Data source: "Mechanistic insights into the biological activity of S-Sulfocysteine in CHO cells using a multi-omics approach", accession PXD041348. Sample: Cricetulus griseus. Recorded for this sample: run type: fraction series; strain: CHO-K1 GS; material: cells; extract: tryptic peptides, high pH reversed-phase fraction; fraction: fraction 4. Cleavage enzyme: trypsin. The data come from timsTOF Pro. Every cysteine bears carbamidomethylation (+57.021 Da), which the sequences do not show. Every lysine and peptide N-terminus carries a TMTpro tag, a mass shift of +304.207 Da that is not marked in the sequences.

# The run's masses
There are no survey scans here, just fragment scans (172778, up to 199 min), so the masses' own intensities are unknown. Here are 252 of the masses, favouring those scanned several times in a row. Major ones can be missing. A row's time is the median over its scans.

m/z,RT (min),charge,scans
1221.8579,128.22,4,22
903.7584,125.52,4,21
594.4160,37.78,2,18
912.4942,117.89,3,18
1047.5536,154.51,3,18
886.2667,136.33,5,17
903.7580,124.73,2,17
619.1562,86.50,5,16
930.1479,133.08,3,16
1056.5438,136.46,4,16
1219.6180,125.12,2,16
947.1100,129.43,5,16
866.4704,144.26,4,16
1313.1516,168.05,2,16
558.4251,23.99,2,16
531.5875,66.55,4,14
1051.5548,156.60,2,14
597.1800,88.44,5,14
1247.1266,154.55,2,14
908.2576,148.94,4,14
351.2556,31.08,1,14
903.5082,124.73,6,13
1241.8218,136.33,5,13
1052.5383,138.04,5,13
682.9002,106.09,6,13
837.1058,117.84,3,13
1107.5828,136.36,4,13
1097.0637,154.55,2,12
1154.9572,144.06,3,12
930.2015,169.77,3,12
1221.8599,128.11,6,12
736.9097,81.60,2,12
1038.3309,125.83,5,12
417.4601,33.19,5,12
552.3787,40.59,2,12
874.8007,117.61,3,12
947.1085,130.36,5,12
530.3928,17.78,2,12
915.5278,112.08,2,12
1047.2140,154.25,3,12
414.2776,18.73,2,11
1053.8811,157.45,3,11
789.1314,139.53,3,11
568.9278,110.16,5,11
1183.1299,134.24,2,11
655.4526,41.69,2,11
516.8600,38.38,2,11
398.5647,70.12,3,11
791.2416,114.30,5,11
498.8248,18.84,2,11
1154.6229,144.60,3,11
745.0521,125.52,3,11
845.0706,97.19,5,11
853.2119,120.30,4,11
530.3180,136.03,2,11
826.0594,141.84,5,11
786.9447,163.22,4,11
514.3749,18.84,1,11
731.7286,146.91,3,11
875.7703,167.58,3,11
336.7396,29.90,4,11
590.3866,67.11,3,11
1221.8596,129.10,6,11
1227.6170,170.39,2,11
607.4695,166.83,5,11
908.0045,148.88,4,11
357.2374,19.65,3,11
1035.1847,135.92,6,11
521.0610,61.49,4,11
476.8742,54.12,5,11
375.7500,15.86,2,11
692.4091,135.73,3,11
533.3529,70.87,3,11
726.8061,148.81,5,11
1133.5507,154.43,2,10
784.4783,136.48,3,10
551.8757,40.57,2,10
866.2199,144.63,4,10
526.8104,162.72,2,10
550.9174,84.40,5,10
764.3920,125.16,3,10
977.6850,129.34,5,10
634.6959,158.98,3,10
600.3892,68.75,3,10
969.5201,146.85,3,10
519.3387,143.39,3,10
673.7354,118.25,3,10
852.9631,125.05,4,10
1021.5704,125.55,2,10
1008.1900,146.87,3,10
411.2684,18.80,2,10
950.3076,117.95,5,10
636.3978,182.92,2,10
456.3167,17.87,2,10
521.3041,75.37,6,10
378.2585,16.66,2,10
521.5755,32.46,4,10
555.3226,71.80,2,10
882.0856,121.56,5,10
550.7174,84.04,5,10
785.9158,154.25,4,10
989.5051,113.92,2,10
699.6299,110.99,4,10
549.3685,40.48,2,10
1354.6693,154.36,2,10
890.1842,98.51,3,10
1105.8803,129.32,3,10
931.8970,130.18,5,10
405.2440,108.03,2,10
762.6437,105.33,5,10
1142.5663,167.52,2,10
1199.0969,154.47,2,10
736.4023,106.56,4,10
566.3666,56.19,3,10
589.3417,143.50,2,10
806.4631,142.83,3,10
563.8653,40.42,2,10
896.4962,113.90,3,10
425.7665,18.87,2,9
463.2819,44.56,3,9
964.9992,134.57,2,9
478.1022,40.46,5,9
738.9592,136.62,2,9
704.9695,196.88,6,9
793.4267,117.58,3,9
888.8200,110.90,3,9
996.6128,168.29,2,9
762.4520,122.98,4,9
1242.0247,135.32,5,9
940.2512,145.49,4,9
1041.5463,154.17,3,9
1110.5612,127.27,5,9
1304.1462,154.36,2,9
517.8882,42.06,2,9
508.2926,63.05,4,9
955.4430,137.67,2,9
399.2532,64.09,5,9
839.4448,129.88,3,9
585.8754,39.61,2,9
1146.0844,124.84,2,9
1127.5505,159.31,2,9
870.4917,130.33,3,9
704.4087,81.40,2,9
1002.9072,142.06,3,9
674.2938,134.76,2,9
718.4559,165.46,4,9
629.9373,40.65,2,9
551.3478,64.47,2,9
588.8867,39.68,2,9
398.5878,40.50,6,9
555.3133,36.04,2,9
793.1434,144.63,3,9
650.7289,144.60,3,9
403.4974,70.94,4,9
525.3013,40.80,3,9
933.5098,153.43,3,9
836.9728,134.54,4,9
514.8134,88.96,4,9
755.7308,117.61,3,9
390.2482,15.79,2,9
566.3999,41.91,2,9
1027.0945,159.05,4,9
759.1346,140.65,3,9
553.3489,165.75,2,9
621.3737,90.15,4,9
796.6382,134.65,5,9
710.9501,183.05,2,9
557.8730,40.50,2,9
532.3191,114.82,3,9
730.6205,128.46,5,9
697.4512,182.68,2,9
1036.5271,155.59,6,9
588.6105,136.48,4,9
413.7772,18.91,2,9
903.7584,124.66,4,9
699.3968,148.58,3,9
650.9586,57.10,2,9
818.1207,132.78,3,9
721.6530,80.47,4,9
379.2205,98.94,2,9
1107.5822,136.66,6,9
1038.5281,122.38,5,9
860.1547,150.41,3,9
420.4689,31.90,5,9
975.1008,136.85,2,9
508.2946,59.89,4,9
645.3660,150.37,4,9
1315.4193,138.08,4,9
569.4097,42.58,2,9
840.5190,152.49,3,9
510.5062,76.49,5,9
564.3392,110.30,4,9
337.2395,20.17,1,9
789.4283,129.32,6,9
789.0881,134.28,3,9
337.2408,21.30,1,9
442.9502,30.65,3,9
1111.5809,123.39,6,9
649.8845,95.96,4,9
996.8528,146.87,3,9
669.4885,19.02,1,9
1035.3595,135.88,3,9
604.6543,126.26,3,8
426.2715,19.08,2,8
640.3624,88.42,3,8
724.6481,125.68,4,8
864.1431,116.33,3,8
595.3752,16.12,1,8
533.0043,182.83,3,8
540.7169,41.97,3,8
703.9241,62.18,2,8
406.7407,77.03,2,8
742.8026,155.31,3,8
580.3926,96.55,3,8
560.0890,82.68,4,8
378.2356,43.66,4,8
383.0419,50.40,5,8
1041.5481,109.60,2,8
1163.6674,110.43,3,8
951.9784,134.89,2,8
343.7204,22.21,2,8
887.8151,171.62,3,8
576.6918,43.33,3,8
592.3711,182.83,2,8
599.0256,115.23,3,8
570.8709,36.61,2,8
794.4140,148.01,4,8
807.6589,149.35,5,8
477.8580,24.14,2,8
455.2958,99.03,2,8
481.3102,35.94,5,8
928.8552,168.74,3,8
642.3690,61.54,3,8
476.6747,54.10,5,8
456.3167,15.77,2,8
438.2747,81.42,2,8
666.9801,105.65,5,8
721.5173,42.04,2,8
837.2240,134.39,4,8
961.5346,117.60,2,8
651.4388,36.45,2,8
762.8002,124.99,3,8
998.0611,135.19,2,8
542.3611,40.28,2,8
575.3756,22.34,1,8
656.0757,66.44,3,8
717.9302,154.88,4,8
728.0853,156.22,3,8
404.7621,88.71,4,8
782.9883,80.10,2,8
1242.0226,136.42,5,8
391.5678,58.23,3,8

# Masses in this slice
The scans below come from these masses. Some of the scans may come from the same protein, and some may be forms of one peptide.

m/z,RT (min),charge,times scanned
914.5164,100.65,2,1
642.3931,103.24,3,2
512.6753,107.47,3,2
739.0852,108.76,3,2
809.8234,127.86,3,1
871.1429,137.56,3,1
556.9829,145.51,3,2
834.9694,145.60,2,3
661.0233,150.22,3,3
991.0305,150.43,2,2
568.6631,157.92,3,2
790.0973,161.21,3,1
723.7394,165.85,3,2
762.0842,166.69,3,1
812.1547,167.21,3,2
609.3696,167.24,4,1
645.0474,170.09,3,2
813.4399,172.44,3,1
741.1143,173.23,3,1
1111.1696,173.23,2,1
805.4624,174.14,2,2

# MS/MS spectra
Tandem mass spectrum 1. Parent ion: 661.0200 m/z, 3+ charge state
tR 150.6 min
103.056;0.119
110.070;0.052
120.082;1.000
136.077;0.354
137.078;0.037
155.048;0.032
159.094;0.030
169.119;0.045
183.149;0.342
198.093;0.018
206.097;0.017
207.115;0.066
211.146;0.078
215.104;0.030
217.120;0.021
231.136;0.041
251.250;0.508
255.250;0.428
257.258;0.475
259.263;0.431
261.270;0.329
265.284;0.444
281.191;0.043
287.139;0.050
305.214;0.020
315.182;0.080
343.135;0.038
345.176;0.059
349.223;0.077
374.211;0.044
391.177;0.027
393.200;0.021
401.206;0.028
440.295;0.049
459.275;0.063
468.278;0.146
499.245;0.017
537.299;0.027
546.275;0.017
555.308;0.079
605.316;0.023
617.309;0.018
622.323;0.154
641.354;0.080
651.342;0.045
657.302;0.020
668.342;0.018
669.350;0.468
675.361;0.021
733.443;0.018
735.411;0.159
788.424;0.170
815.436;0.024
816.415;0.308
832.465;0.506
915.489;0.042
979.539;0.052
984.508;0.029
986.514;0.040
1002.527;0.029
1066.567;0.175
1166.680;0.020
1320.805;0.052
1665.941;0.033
Putative peptide: YSNFVSFPLYLNGR
ID confidence: confident, 99%
Peak assignments:
mz,ion
120.082,F immonium
136.077,Y immonium
305.214,tag ion
459.275,y4
468.278,b1
537.299,b2-H2O
555.308,b2
622.323,y5
641.354,a3
651.342,b3-H2O
669.350,b3
735.411,y6
788.424,a4
815.436,y7-NH3
816.415,b4
832.465,y7
915.489,b5
979.539,y8
984.508,b6-H2O
1002.527,b6
1066.567,y9

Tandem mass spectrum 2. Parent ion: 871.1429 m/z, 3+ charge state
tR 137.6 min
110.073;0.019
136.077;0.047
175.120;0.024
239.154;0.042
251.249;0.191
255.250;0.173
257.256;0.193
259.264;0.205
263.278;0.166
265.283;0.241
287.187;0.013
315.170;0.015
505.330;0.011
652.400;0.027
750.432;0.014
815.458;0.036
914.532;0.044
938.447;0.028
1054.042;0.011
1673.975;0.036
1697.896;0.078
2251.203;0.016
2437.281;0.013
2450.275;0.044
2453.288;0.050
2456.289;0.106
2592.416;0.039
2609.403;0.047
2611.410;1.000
Putative peptide: SIFYVPETKPSMFDVSR
ID confidence: probable, 90%
Peak assignments:
mz,ion
136.077,Y immonium
175.120,y1
505.330,b2
652.400,b3
815.458,b4
914.532,b5
938.447,y8
1054.042,y15²⁺
1673.975,b9
1697.896,y12
2251.203,b14
2437.281,b16
2611.410,parent

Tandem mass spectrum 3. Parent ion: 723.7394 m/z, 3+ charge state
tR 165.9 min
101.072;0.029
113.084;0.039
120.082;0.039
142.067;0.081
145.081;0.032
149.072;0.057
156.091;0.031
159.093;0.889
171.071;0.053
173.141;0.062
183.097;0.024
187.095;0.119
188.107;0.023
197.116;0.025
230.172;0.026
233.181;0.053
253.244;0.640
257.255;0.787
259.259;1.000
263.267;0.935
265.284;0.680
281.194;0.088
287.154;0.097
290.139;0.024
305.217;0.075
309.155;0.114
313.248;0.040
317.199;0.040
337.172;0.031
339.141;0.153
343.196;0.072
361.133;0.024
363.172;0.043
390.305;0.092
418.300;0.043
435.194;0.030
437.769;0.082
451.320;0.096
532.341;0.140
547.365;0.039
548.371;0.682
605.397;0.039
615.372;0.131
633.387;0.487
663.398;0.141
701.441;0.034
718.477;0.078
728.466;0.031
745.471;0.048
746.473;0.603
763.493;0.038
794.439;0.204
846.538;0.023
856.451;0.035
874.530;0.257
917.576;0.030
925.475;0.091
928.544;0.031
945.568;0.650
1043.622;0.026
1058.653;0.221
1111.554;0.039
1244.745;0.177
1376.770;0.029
Putative peptide: INTLQAIWMMDPK
ID confidence: confident, 99%
Peak assignments:
mz,ion
101.072,Q immonium
159.093,W immonium
343.196,int. TLQ
390.305,a1
418.300,b1
451.320,y1
532.341,b2
548.371,y2
605.397,a3
615.372,b3-H2O
633.387,b3
663.398,y3
718.477,a4
728.466,b4-H2O
746.473,b4
794.439,y4
846.538,a5
874.530,b5
917.576,a6
925.475,y5
928.544,b6-NH3
945.568,b6
1058.653,b7
1111.554,y6

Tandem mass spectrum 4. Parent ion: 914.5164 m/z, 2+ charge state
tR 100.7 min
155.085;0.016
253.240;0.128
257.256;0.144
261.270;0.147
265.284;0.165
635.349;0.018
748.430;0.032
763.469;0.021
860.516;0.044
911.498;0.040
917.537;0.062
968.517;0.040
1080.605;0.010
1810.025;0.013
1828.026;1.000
Putative peptide: GCLLYGPPGTGK
ID confidence: probable, 90%
Peak assignments:
mz,ion
635.349,b3
748.430,b4
763.469,y5
860.516,y6
911.498,b5
917.537,y7
968.517,b6
1080.605,y8
1828.026,parent

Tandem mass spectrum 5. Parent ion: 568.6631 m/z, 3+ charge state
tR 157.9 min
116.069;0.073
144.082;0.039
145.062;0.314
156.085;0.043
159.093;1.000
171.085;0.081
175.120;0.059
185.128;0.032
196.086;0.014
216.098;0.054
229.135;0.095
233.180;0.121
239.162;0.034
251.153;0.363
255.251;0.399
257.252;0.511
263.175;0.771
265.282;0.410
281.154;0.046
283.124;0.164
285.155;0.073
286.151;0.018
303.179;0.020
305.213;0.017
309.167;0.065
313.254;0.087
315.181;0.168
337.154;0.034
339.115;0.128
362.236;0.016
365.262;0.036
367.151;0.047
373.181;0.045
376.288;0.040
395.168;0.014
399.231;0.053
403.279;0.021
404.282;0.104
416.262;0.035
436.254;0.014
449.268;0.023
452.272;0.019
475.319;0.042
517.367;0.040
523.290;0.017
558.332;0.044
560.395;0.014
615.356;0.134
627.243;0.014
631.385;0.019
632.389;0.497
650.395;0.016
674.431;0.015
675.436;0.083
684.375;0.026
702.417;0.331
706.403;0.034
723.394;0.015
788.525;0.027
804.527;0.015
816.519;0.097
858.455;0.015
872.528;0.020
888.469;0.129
Putative peptide: VLDAIWSGAALGAR
ID confidence: confident, 99%
Peak assignments:
mz,ion
159.093,W immonium
175.120,y1
216.098,int. SGA
286.151,y3-NH3
303.179,y3
305.213,tag ion
376.288,a1
399.231,y4-NH3
404.282,b1
416.262,y4
517.367,b2
558.332,y6
615.356,y7
632.389,b3
684.375,y8-H2O
788.525,a5
816.519,b5
888.469,y9

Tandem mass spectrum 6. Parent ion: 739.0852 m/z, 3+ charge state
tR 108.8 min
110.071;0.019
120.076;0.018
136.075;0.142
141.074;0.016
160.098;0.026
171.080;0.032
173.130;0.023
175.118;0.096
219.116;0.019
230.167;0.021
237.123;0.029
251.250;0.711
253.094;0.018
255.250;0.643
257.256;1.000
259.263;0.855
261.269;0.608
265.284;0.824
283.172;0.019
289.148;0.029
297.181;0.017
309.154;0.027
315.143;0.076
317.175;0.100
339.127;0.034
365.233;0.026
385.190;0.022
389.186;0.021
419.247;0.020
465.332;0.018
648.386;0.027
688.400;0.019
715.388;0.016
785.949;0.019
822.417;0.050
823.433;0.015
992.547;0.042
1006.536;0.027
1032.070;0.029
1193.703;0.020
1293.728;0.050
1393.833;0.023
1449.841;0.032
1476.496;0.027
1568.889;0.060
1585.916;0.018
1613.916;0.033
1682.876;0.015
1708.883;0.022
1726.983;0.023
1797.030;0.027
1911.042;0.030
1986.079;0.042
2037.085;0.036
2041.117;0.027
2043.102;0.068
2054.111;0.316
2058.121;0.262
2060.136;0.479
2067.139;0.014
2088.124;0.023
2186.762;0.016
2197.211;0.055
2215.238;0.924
Putative peptide: NLDKNTVGYLQWR
ID confidence: probable, 90%
Peak assignments:
mz,ion
136.075,Y immonium
175.118,y1
419.247,b1
688.400,b7-H2O²⁺
822.417,y6
1193.703,b5
1393.833,b7
1568.889,y10
1585.916,a9
1613.916,b9
1726.983,b10
1797.030,y12
2041.117,b12
2215.238,parent

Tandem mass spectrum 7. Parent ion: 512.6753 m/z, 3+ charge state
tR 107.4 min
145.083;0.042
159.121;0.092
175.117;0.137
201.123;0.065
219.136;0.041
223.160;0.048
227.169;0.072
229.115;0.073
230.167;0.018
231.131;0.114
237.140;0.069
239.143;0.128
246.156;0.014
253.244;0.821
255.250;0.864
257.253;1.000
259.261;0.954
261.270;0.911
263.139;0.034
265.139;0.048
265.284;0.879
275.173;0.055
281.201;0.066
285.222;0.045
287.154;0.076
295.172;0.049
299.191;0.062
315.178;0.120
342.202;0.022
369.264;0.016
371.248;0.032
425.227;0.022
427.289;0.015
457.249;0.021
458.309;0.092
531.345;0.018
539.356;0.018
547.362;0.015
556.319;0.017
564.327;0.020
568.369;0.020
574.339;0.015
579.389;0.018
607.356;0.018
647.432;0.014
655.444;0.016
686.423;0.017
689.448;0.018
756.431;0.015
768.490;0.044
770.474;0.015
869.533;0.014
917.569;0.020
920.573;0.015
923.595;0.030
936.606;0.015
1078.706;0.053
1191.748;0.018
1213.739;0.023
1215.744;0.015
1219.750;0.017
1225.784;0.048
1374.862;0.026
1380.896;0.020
Putative peptide: KLLDIVAR
ID confidence: probable, 90%
Peak assignments:
mz,ion
175.117,y1
246.156,y2
369.264,b1²⁺
458.309,y4
531.345,b4-NH3²⁺
556.319,y5-NH3
686.423,y6
1078.706,b4

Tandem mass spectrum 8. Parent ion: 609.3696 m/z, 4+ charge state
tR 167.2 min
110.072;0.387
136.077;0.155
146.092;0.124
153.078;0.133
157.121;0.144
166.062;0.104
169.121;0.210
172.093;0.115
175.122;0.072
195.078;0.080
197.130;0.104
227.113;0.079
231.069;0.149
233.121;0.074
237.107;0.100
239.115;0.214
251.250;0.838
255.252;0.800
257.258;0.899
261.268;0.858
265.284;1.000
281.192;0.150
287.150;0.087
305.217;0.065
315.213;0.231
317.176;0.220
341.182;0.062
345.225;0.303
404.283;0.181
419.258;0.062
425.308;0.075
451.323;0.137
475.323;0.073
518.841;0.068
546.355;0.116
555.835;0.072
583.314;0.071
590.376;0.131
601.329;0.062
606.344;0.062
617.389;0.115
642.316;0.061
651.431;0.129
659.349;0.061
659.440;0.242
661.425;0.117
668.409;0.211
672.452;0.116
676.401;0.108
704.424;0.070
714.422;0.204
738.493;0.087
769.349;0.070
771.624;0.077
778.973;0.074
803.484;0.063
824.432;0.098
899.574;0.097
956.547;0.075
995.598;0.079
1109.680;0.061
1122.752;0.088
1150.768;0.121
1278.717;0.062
Putative peptide: QIIQQNPSLLPALLQQIGR
ID confidence: probable, 90%
Peak assignments:
mz,ion
175.122,y1
345.225,y3
546.355,b2
659.440,b3
714.422,y6
995.598,y9

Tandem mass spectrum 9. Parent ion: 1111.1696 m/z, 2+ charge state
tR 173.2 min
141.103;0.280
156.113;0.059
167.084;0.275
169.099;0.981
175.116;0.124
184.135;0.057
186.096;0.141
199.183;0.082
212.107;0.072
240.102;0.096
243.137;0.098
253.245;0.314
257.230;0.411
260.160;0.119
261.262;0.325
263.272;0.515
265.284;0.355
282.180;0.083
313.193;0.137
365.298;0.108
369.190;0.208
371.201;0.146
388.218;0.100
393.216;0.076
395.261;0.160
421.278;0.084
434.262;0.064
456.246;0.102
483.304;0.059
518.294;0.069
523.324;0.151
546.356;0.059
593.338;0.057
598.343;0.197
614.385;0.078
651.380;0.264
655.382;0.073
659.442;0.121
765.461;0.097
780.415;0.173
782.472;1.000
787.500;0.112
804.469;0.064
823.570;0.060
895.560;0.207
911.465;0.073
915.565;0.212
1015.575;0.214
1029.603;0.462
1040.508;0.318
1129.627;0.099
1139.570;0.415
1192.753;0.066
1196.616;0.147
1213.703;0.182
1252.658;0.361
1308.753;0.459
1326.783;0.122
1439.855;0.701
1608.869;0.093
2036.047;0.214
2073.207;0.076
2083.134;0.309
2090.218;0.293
Against scan 8, this peptide measures about 213.12 Da lighter. Recurring here: that scan's b2 and b3. Moved by the same mass: scan 8's y9 to 782.472 (y7 here).
Putative peptide: QIIQQNPSLLPALLQQI
ID confidence: confident, 98%
Peak assignments:
mz,ion
243.137,y2-NH3
260.160,y2
282.180,int. LPA
388.218,y3
523.324,int. PALLQ
546.356,b2
614.385,y5
651.380,int. PALLQQ
659.442,b3
765.461,y7-NH3
782.472,y7
787.500,b4
895.560,y8
915.565,b5
1029.603,b6
1192.753,y11
1213.703,b8
1308.753,b9-H2O
1326.783,b9
1439.855,b10
2073.207,b16-NH3
2090.218,b16

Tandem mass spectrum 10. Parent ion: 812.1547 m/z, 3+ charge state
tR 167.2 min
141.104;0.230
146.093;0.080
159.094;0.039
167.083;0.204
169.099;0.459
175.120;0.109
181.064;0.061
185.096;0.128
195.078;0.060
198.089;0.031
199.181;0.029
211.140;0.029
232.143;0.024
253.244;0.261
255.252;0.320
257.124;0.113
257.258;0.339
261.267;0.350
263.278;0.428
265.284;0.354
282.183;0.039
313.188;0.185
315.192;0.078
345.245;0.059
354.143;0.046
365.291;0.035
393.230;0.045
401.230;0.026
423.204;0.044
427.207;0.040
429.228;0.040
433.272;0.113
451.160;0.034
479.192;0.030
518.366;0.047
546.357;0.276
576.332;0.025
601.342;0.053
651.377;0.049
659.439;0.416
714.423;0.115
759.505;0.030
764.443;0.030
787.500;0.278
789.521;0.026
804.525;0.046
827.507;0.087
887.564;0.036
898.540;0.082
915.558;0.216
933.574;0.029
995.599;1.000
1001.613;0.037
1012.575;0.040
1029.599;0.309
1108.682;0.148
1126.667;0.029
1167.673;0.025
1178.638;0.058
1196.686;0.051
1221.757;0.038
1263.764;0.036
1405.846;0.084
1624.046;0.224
Same neutral mass as scan 8, in a different charge state and at about the same time. The peaks in common include scan 8's b2, b3, y1, y6 and y9.
Putative peptide: QIIQQNPSLLPALLQQIGR
ID confidence: confident, 99%
Peak assignments:
mz,ion
175.120,y1
232.143,y2
257.124,int. QQ
282.183,int. LPA
433.272,b1
518.366,a2
546.357,b2
601.342,y5
651.377,int. PALLQQ
659.439,b3
714.423,y6
759.505,a4
787.500,b4
827.507,y7
887.564,a5
898.540,y8
915.558,b5
995.599,y9
1012.575,b6-NH3
1029.599,b6
1108.682,y10
1126.667,b7
1221.757,y11
1405.846,y13

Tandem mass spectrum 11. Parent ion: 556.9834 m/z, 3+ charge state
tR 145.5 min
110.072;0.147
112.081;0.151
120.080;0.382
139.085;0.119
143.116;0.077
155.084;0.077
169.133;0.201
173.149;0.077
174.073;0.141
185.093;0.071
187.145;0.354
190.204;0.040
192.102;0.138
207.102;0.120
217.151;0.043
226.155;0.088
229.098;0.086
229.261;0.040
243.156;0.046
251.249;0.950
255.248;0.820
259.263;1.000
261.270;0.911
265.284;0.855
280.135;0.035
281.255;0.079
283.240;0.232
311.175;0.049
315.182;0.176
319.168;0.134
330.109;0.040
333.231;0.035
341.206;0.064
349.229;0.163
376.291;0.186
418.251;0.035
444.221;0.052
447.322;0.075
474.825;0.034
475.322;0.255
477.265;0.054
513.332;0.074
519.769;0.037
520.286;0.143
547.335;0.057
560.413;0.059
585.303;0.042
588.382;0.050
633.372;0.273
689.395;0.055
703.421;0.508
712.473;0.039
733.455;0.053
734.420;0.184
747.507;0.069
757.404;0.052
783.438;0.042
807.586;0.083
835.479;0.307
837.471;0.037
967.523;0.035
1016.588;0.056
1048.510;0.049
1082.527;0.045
Putative peptide: VALDMTTLTIMR
ID confidence: confident, 99%
Peak assignments:
mz,ion
376.291,a1
447.322,a2
475.322,b2
520.286,y4
560.413,a3
633.372,y5
703.421,b4
734.420,y6
835.479,y7

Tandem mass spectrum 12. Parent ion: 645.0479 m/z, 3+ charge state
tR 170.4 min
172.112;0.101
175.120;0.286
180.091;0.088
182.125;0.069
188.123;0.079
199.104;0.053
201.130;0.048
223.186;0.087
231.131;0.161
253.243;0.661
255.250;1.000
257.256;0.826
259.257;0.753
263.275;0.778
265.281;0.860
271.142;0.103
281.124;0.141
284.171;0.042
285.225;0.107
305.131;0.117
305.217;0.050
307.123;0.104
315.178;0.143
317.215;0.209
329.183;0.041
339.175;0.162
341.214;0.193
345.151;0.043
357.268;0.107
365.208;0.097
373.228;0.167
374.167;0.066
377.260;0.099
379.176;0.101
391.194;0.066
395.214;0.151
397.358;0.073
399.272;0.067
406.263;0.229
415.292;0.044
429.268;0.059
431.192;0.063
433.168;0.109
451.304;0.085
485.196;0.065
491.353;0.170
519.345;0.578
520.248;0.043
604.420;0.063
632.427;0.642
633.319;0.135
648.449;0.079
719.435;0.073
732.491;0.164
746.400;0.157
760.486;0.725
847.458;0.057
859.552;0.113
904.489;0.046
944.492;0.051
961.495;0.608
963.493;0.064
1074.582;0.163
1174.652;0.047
Putative peptide: TLLQVLGGTLLESER
ID confidence: confident, 99%
Peak assignments:
mz,ion
175.120,y1
305.217,tag ion
329.183,int. LGGT
374.167,y3-NH3
391.194,y3
406.263,b1
491.353,a2
519.345,b2
632.427,b3
633.319,y5
732.491,a4
746.400,y6
760.486,b4
847.458,y7
859.552,b5
904.489,y8
961.495,y9
1074.582,y10

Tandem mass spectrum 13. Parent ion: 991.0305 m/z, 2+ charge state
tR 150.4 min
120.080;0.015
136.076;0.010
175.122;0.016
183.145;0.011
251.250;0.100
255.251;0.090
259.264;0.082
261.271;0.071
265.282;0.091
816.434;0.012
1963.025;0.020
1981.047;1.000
Putative peptide: YSNFVSFPLYLNGR
ID confidence: possible, 60%
Could also be: something else - possible, 40%
Peak assignments:
mz,ion
120.080,F immonium
136.076,Y immonium
175.122,y1
816.434,b4
1981.047,parent

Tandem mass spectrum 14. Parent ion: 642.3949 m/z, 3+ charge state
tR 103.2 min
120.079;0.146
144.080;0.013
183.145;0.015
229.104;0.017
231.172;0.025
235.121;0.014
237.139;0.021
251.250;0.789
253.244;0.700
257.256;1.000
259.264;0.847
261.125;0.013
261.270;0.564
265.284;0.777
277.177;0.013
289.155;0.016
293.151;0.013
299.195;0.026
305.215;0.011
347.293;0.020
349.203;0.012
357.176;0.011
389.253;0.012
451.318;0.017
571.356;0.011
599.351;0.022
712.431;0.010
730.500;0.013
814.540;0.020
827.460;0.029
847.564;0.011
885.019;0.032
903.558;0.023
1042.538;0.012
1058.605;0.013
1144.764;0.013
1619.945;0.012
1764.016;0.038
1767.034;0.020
Putative peptide: FFLDQSKK
ID confidence: probable, 90%
Peak assignments:
mz,ion
120.079,F immonium
305.215,tag ion
451.318,y1
571.356,a2
599.351,b2
712.431,b3
827.460,b4
1042.538,b6

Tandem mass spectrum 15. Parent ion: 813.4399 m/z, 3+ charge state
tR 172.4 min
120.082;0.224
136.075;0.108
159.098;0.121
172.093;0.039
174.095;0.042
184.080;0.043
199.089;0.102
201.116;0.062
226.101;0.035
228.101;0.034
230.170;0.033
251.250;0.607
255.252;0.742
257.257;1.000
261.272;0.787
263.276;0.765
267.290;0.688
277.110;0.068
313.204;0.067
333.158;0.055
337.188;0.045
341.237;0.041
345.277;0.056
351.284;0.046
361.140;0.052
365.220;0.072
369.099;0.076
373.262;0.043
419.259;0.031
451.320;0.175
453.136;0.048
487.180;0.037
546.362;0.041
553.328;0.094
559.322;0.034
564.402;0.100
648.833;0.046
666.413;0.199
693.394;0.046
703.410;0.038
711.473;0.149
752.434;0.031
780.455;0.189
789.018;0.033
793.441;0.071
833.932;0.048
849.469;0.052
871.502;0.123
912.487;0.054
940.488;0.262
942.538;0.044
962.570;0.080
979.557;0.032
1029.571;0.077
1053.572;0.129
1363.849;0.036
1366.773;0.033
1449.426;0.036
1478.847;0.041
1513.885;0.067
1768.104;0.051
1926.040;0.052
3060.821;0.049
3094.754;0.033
Putative peptide: TFLNCLQDLSACFLK
ID confidence: confident, 99%
Peak assignments:
mz,ion
120.082,F immonium
451.320,y1
553.328,b2
564.402,y2
666.413,b3
711.473,y3
780.455,b4
871.502,y4
912.487,a5
940.488,b5
942.538,y5
1029.571,y6
1053.572,b6

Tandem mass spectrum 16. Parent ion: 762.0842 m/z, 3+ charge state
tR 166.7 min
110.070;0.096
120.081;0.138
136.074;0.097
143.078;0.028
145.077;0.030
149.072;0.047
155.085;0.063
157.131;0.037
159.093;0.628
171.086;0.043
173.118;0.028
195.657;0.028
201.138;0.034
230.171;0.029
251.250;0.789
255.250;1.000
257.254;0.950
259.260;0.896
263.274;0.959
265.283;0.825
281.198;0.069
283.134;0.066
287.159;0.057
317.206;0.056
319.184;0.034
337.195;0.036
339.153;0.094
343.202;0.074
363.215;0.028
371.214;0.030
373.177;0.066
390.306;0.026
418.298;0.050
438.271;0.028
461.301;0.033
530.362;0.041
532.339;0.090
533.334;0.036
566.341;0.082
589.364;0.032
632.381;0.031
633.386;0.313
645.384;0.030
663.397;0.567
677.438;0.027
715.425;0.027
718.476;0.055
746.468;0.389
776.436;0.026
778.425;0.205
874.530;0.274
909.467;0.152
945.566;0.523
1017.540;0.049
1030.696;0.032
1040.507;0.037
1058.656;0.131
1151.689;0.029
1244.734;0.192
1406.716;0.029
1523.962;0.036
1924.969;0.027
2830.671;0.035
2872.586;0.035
Against scan 3, the neutral mass is about 115.03 Da heavier. The peaks in common include that scan's b1, b2, b3, b4, b5, b6 and b7. Shifted by that mass: that scan's y1 to 566.341 (y2 here), y2 to 663.397 (y3 here), y3 to 778.425 (y4 here), y4 to 909.467 (y5 here), y5 to 1040.507 (y6 here).
Putative peptide: INTLQAIWMMDPKD
ID confidence: confident, 99%
Peak assignments:
mz,ion
159.093,W immonium
390.306,a1
418.298,b1
532.339,b2
566.341,y2
633.386,b3
645.384,y3-H2O
663.397,y3
718.476,a4
746.468,b4
778.425,y4
874.530,b5
909.467,y5
945.566,b6
1040.507,y6
1058.656,b7
1244.734,b8

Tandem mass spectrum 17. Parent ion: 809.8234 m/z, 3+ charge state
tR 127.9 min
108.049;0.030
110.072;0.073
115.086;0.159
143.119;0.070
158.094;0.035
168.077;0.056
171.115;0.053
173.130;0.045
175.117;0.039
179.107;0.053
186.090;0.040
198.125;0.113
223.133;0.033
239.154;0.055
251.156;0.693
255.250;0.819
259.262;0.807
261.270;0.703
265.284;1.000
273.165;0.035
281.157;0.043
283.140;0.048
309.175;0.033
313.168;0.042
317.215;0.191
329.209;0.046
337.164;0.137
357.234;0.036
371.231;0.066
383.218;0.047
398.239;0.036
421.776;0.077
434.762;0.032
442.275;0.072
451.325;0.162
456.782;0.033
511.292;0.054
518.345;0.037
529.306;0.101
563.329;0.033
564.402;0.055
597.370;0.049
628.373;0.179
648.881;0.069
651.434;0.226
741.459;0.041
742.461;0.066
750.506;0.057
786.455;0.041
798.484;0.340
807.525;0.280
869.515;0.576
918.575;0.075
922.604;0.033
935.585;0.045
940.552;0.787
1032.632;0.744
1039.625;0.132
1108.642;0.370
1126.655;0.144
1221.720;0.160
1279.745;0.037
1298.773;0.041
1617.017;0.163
Putative peptide: HSVLGAAVSIGVPQGVSLK
ID confidence: confident, 99%
Peak assignments:
mz,ion
110.072,H immonium
283.140,int. PQG
317.215,y3-H2O²⁺
371.231,b4²⁺
442.275,b1
451.325,y1
511.292,b2-H2O
529.306,b2
564.402,y2
628.373,b3
648.881,b11²⁺
651.434,y3
741.459,b4
750.506,y4
798.484,b5
807.525,y5
869.515,b6
935.585,y6
940.552,b7
1032.632,y7
1039.625,b8
1108.642,b9-H2O
1126.655,b9
1221.720,b10-H2O

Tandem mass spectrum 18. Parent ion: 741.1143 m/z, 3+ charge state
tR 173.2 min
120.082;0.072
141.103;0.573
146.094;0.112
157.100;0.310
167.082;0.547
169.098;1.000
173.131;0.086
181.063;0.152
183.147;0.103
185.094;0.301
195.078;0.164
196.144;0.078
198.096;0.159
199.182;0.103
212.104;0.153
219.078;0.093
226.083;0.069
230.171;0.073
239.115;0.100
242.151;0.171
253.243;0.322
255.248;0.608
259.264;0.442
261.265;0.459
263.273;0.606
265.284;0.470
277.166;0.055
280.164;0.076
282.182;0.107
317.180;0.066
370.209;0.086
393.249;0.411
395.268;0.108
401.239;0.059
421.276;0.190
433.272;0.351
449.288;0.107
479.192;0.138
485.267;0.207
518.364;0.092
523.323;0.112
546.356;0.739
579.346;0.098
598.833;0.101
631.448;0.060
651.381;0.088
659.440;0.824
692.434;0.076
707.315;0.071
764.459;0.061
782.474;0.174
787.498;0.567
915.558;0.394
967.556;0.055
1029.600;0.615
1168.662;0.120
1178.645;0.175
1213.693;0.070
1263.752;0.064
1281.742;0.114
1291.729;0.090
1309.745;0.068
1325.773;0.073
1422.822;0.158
The same neutral mass as scan 9, at another charge and at about the same time. The peaks in common include scan 9's b2, b3, b4, b5, b6, b8 and y7.
Putative peptide: QIIQQNPSLLPALLQQI
ID confidence: confident, 99%
Peak assignments:
mz,ion
242.151,y2-H2O
282.182,int. LPA
370.209,y3-H2O
433.272,b1
518.364,a2
523.323,int. PALLQ
546.356,b2
579.346,int. PSLLPA
631.448,a3
651.381,int. PALLQQ
659.440,b3
782.474,y7
787.498,b4
915.558,b5
1029.600,b6
1213.693,b8
1309.745,b9-NH3
1422.822,b10-NH3

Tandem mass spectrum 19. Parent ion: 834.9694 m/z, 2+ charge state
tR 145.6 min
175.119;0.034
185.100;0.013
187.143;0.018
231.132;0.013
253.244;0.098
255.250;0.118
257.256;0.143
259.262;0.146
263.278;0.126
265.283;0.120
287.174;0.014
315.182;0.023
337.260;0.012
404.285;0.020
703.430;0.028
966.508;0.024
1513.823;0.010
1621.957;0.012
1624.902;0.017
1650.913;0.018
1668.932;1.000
Putative peptide: VALDMTTLTIMR
ID confidence: probable, 90%
Peak assignments:
mz,ion
175.119,y1
404.285,b1
703.430,b4
966.508,y8
1668.932,parent

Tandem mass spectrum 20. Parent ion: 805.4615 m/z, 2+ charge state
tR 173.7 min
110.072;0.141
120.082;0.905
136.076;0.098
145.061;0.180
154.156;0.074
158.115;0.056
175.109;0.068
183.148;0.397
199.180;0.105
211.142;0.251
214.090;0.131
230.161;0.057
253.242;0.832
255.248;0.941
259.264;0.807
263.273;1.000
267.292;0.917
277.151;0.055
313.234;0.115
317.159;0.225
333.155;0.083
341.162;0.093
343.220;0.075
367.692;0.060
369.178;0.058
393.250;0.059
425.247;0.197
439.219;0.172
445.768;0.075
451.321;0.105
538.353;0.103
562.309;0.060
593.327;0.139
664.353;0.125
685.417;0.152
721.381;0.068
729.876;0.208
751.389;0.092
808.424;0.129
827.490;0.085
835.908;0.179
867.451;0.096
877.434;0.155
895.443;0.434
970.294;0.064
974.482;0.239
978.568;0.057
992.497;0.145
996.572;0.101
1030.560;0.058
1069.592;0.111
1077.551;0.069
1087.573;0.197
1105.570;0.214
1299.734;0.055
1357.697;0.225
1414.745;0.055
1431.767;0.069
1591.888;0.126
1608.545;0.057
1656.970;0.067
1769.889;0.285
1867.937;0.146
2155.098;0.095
Putative peptide: NSSASGSPLLLFL
ID confidence: confident, 99%
Peak assignments:
mz,ion
120.082,F immonium
593.327,b3
664.353,b4
751.389,b5
808.424,b6
867.451,a7
877.434,b7-H2O
895.443,b7
974.482,b8-H2O
992.497,b8
1087.573,b9-H2O
1105.570,b9

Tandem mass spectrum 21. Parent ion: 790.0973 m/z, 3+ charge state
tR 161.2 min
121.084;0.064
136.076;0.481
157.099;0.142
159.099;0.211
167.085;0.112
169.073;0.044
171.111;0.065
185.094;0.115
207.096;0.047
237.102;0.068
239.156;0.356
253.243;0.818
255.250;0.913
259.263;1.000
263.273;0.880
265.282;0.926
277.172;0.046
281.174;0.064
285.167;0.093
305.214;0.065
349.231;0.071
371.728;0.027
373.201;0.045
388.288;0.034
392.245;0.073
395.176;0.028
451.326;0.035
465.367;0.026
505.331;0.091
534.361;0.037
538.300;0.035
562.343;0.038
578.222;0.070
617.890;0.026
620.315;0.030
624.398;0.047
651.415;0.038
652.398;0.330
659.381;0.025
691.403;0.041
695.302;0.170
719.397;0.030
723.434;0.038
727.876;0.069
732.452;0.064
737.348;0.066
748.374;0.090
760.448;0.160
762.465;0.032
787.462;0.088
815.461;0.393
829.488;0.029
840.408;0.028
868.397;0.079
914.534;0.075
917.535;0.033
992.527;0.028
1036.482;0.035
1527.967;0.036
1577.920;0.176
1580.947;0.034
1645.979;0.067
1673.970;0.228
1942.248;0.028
Against scan 2, the neutral mass is about 243.14 Da lighter. Shared peaks include that scan's b2, b3, b4, b5 and b9. Moved by the same mass: scan 2's y8 to 695.302 (y6 here).
Putative peptide: SIFYVPETKPSMFDV
ID confidence: likely, 75%
Could also be: something else - unlikely, 25%
Peak assignments:
mz,ion
136.076,Y immonium
305.214,tag ion
392.245,b1
505.331,b2
624.398,a3
652.398,b3
695.302,y6
727.876,y10²⁺
760.448,int. PETK
787.462,a4
815.461,b4
914.534,b5
1645.979,a9
1673.970,b9

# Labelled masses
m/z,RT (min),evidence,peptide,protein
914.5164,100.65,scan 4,GCLLYGPPGTGK,Psmc6
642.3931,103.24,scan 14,FFLDQSKK,Trap1
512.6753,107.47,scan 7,KLLDIVAR,Trap1
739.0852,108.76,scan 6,NLDKNTVGYLQWR,Dnajc11
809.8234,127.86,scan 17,HSVLGAAVSIGVPQGVSLK,Dnajc11
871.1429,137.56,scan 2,SIFYVPETKPSMFDVSR,Trap1
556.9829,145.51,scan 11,VALDMTTLTIMR,Psmc6
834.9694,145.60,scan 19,VALDMTTLTIMR,Psmc6
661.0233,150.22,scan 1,YSNFVSFPLYLNGR,Trap1
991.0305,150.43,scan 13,YSNFVSFPLYLNGR (uncertain),"Trap1, if the peptide is right"
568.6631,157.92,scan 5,VLDAIWSGAALGAR,Nop9
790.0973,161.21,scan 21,SIFYVPETKPSMFDV (uncertain),"Trap1, if the peptide is right"
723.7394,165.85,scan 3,INTLQAIWMMDPK,Trap1
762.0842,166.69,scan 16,INTLQAIWMMDPKD,Trap1
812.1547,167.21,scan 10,QIIQQNPSLLPALLQQIGR,Rad23b
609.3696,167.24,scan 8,QIIQQNPSLLPALLQQIGR,Rad23b
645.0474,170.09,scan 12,TLLQVLGGTLLESER,Nop9
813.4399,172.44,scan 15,TFLNCLQDLSACFLK,Nop9
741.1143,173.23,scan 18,QIIQQNPSLLPALLQQI,Rad23b
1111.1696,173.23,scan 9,QIIQQNPSLLPALLQQI,Rad23b
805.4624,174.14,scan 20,NSSASGSPLLLFL,Nop9

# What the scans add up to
- Scans 1, 2, 3, 7, 14 and 16: 6 peptides of Heat shock protein 75 kDa, mitochondrial (Trap1, G3I027). These scans cover residues 98-105, 279-292, 294-307, 343-359 and 427-434 of its 706 residues. Scans 13 and 21 may belong here too.
- Scans 4, 11 and 19: 2 peptides of 26S proteasome regulatory subunit 10B (Psmc6, A0A9J7J8R2). These scans cover residues 112-123 and 183-194 of its 403 residues.
- Scans 5, 12, 15 and 20: 4 peptides of NOP9 nucleolar protein (Nop9, A0A8C2MLV3). These scans cover residues 215-229, 258-272, 317-329 and 570-583 of its 642 residues.
- Scans 6 and 17: 2 peptides of DnaJ homolog subfamily C member 11 (Dnajc11, A0A9J7FBL4). These scans cover residues 261-273 and 346-364 of its 559 residues.
- Scans 8, 9, 10 and 18: 2 peptides of UV excision repair protein RAD23 (Rad23b, A0A8C2LWD6). These scans cover residues 290-308 of its 418 residues.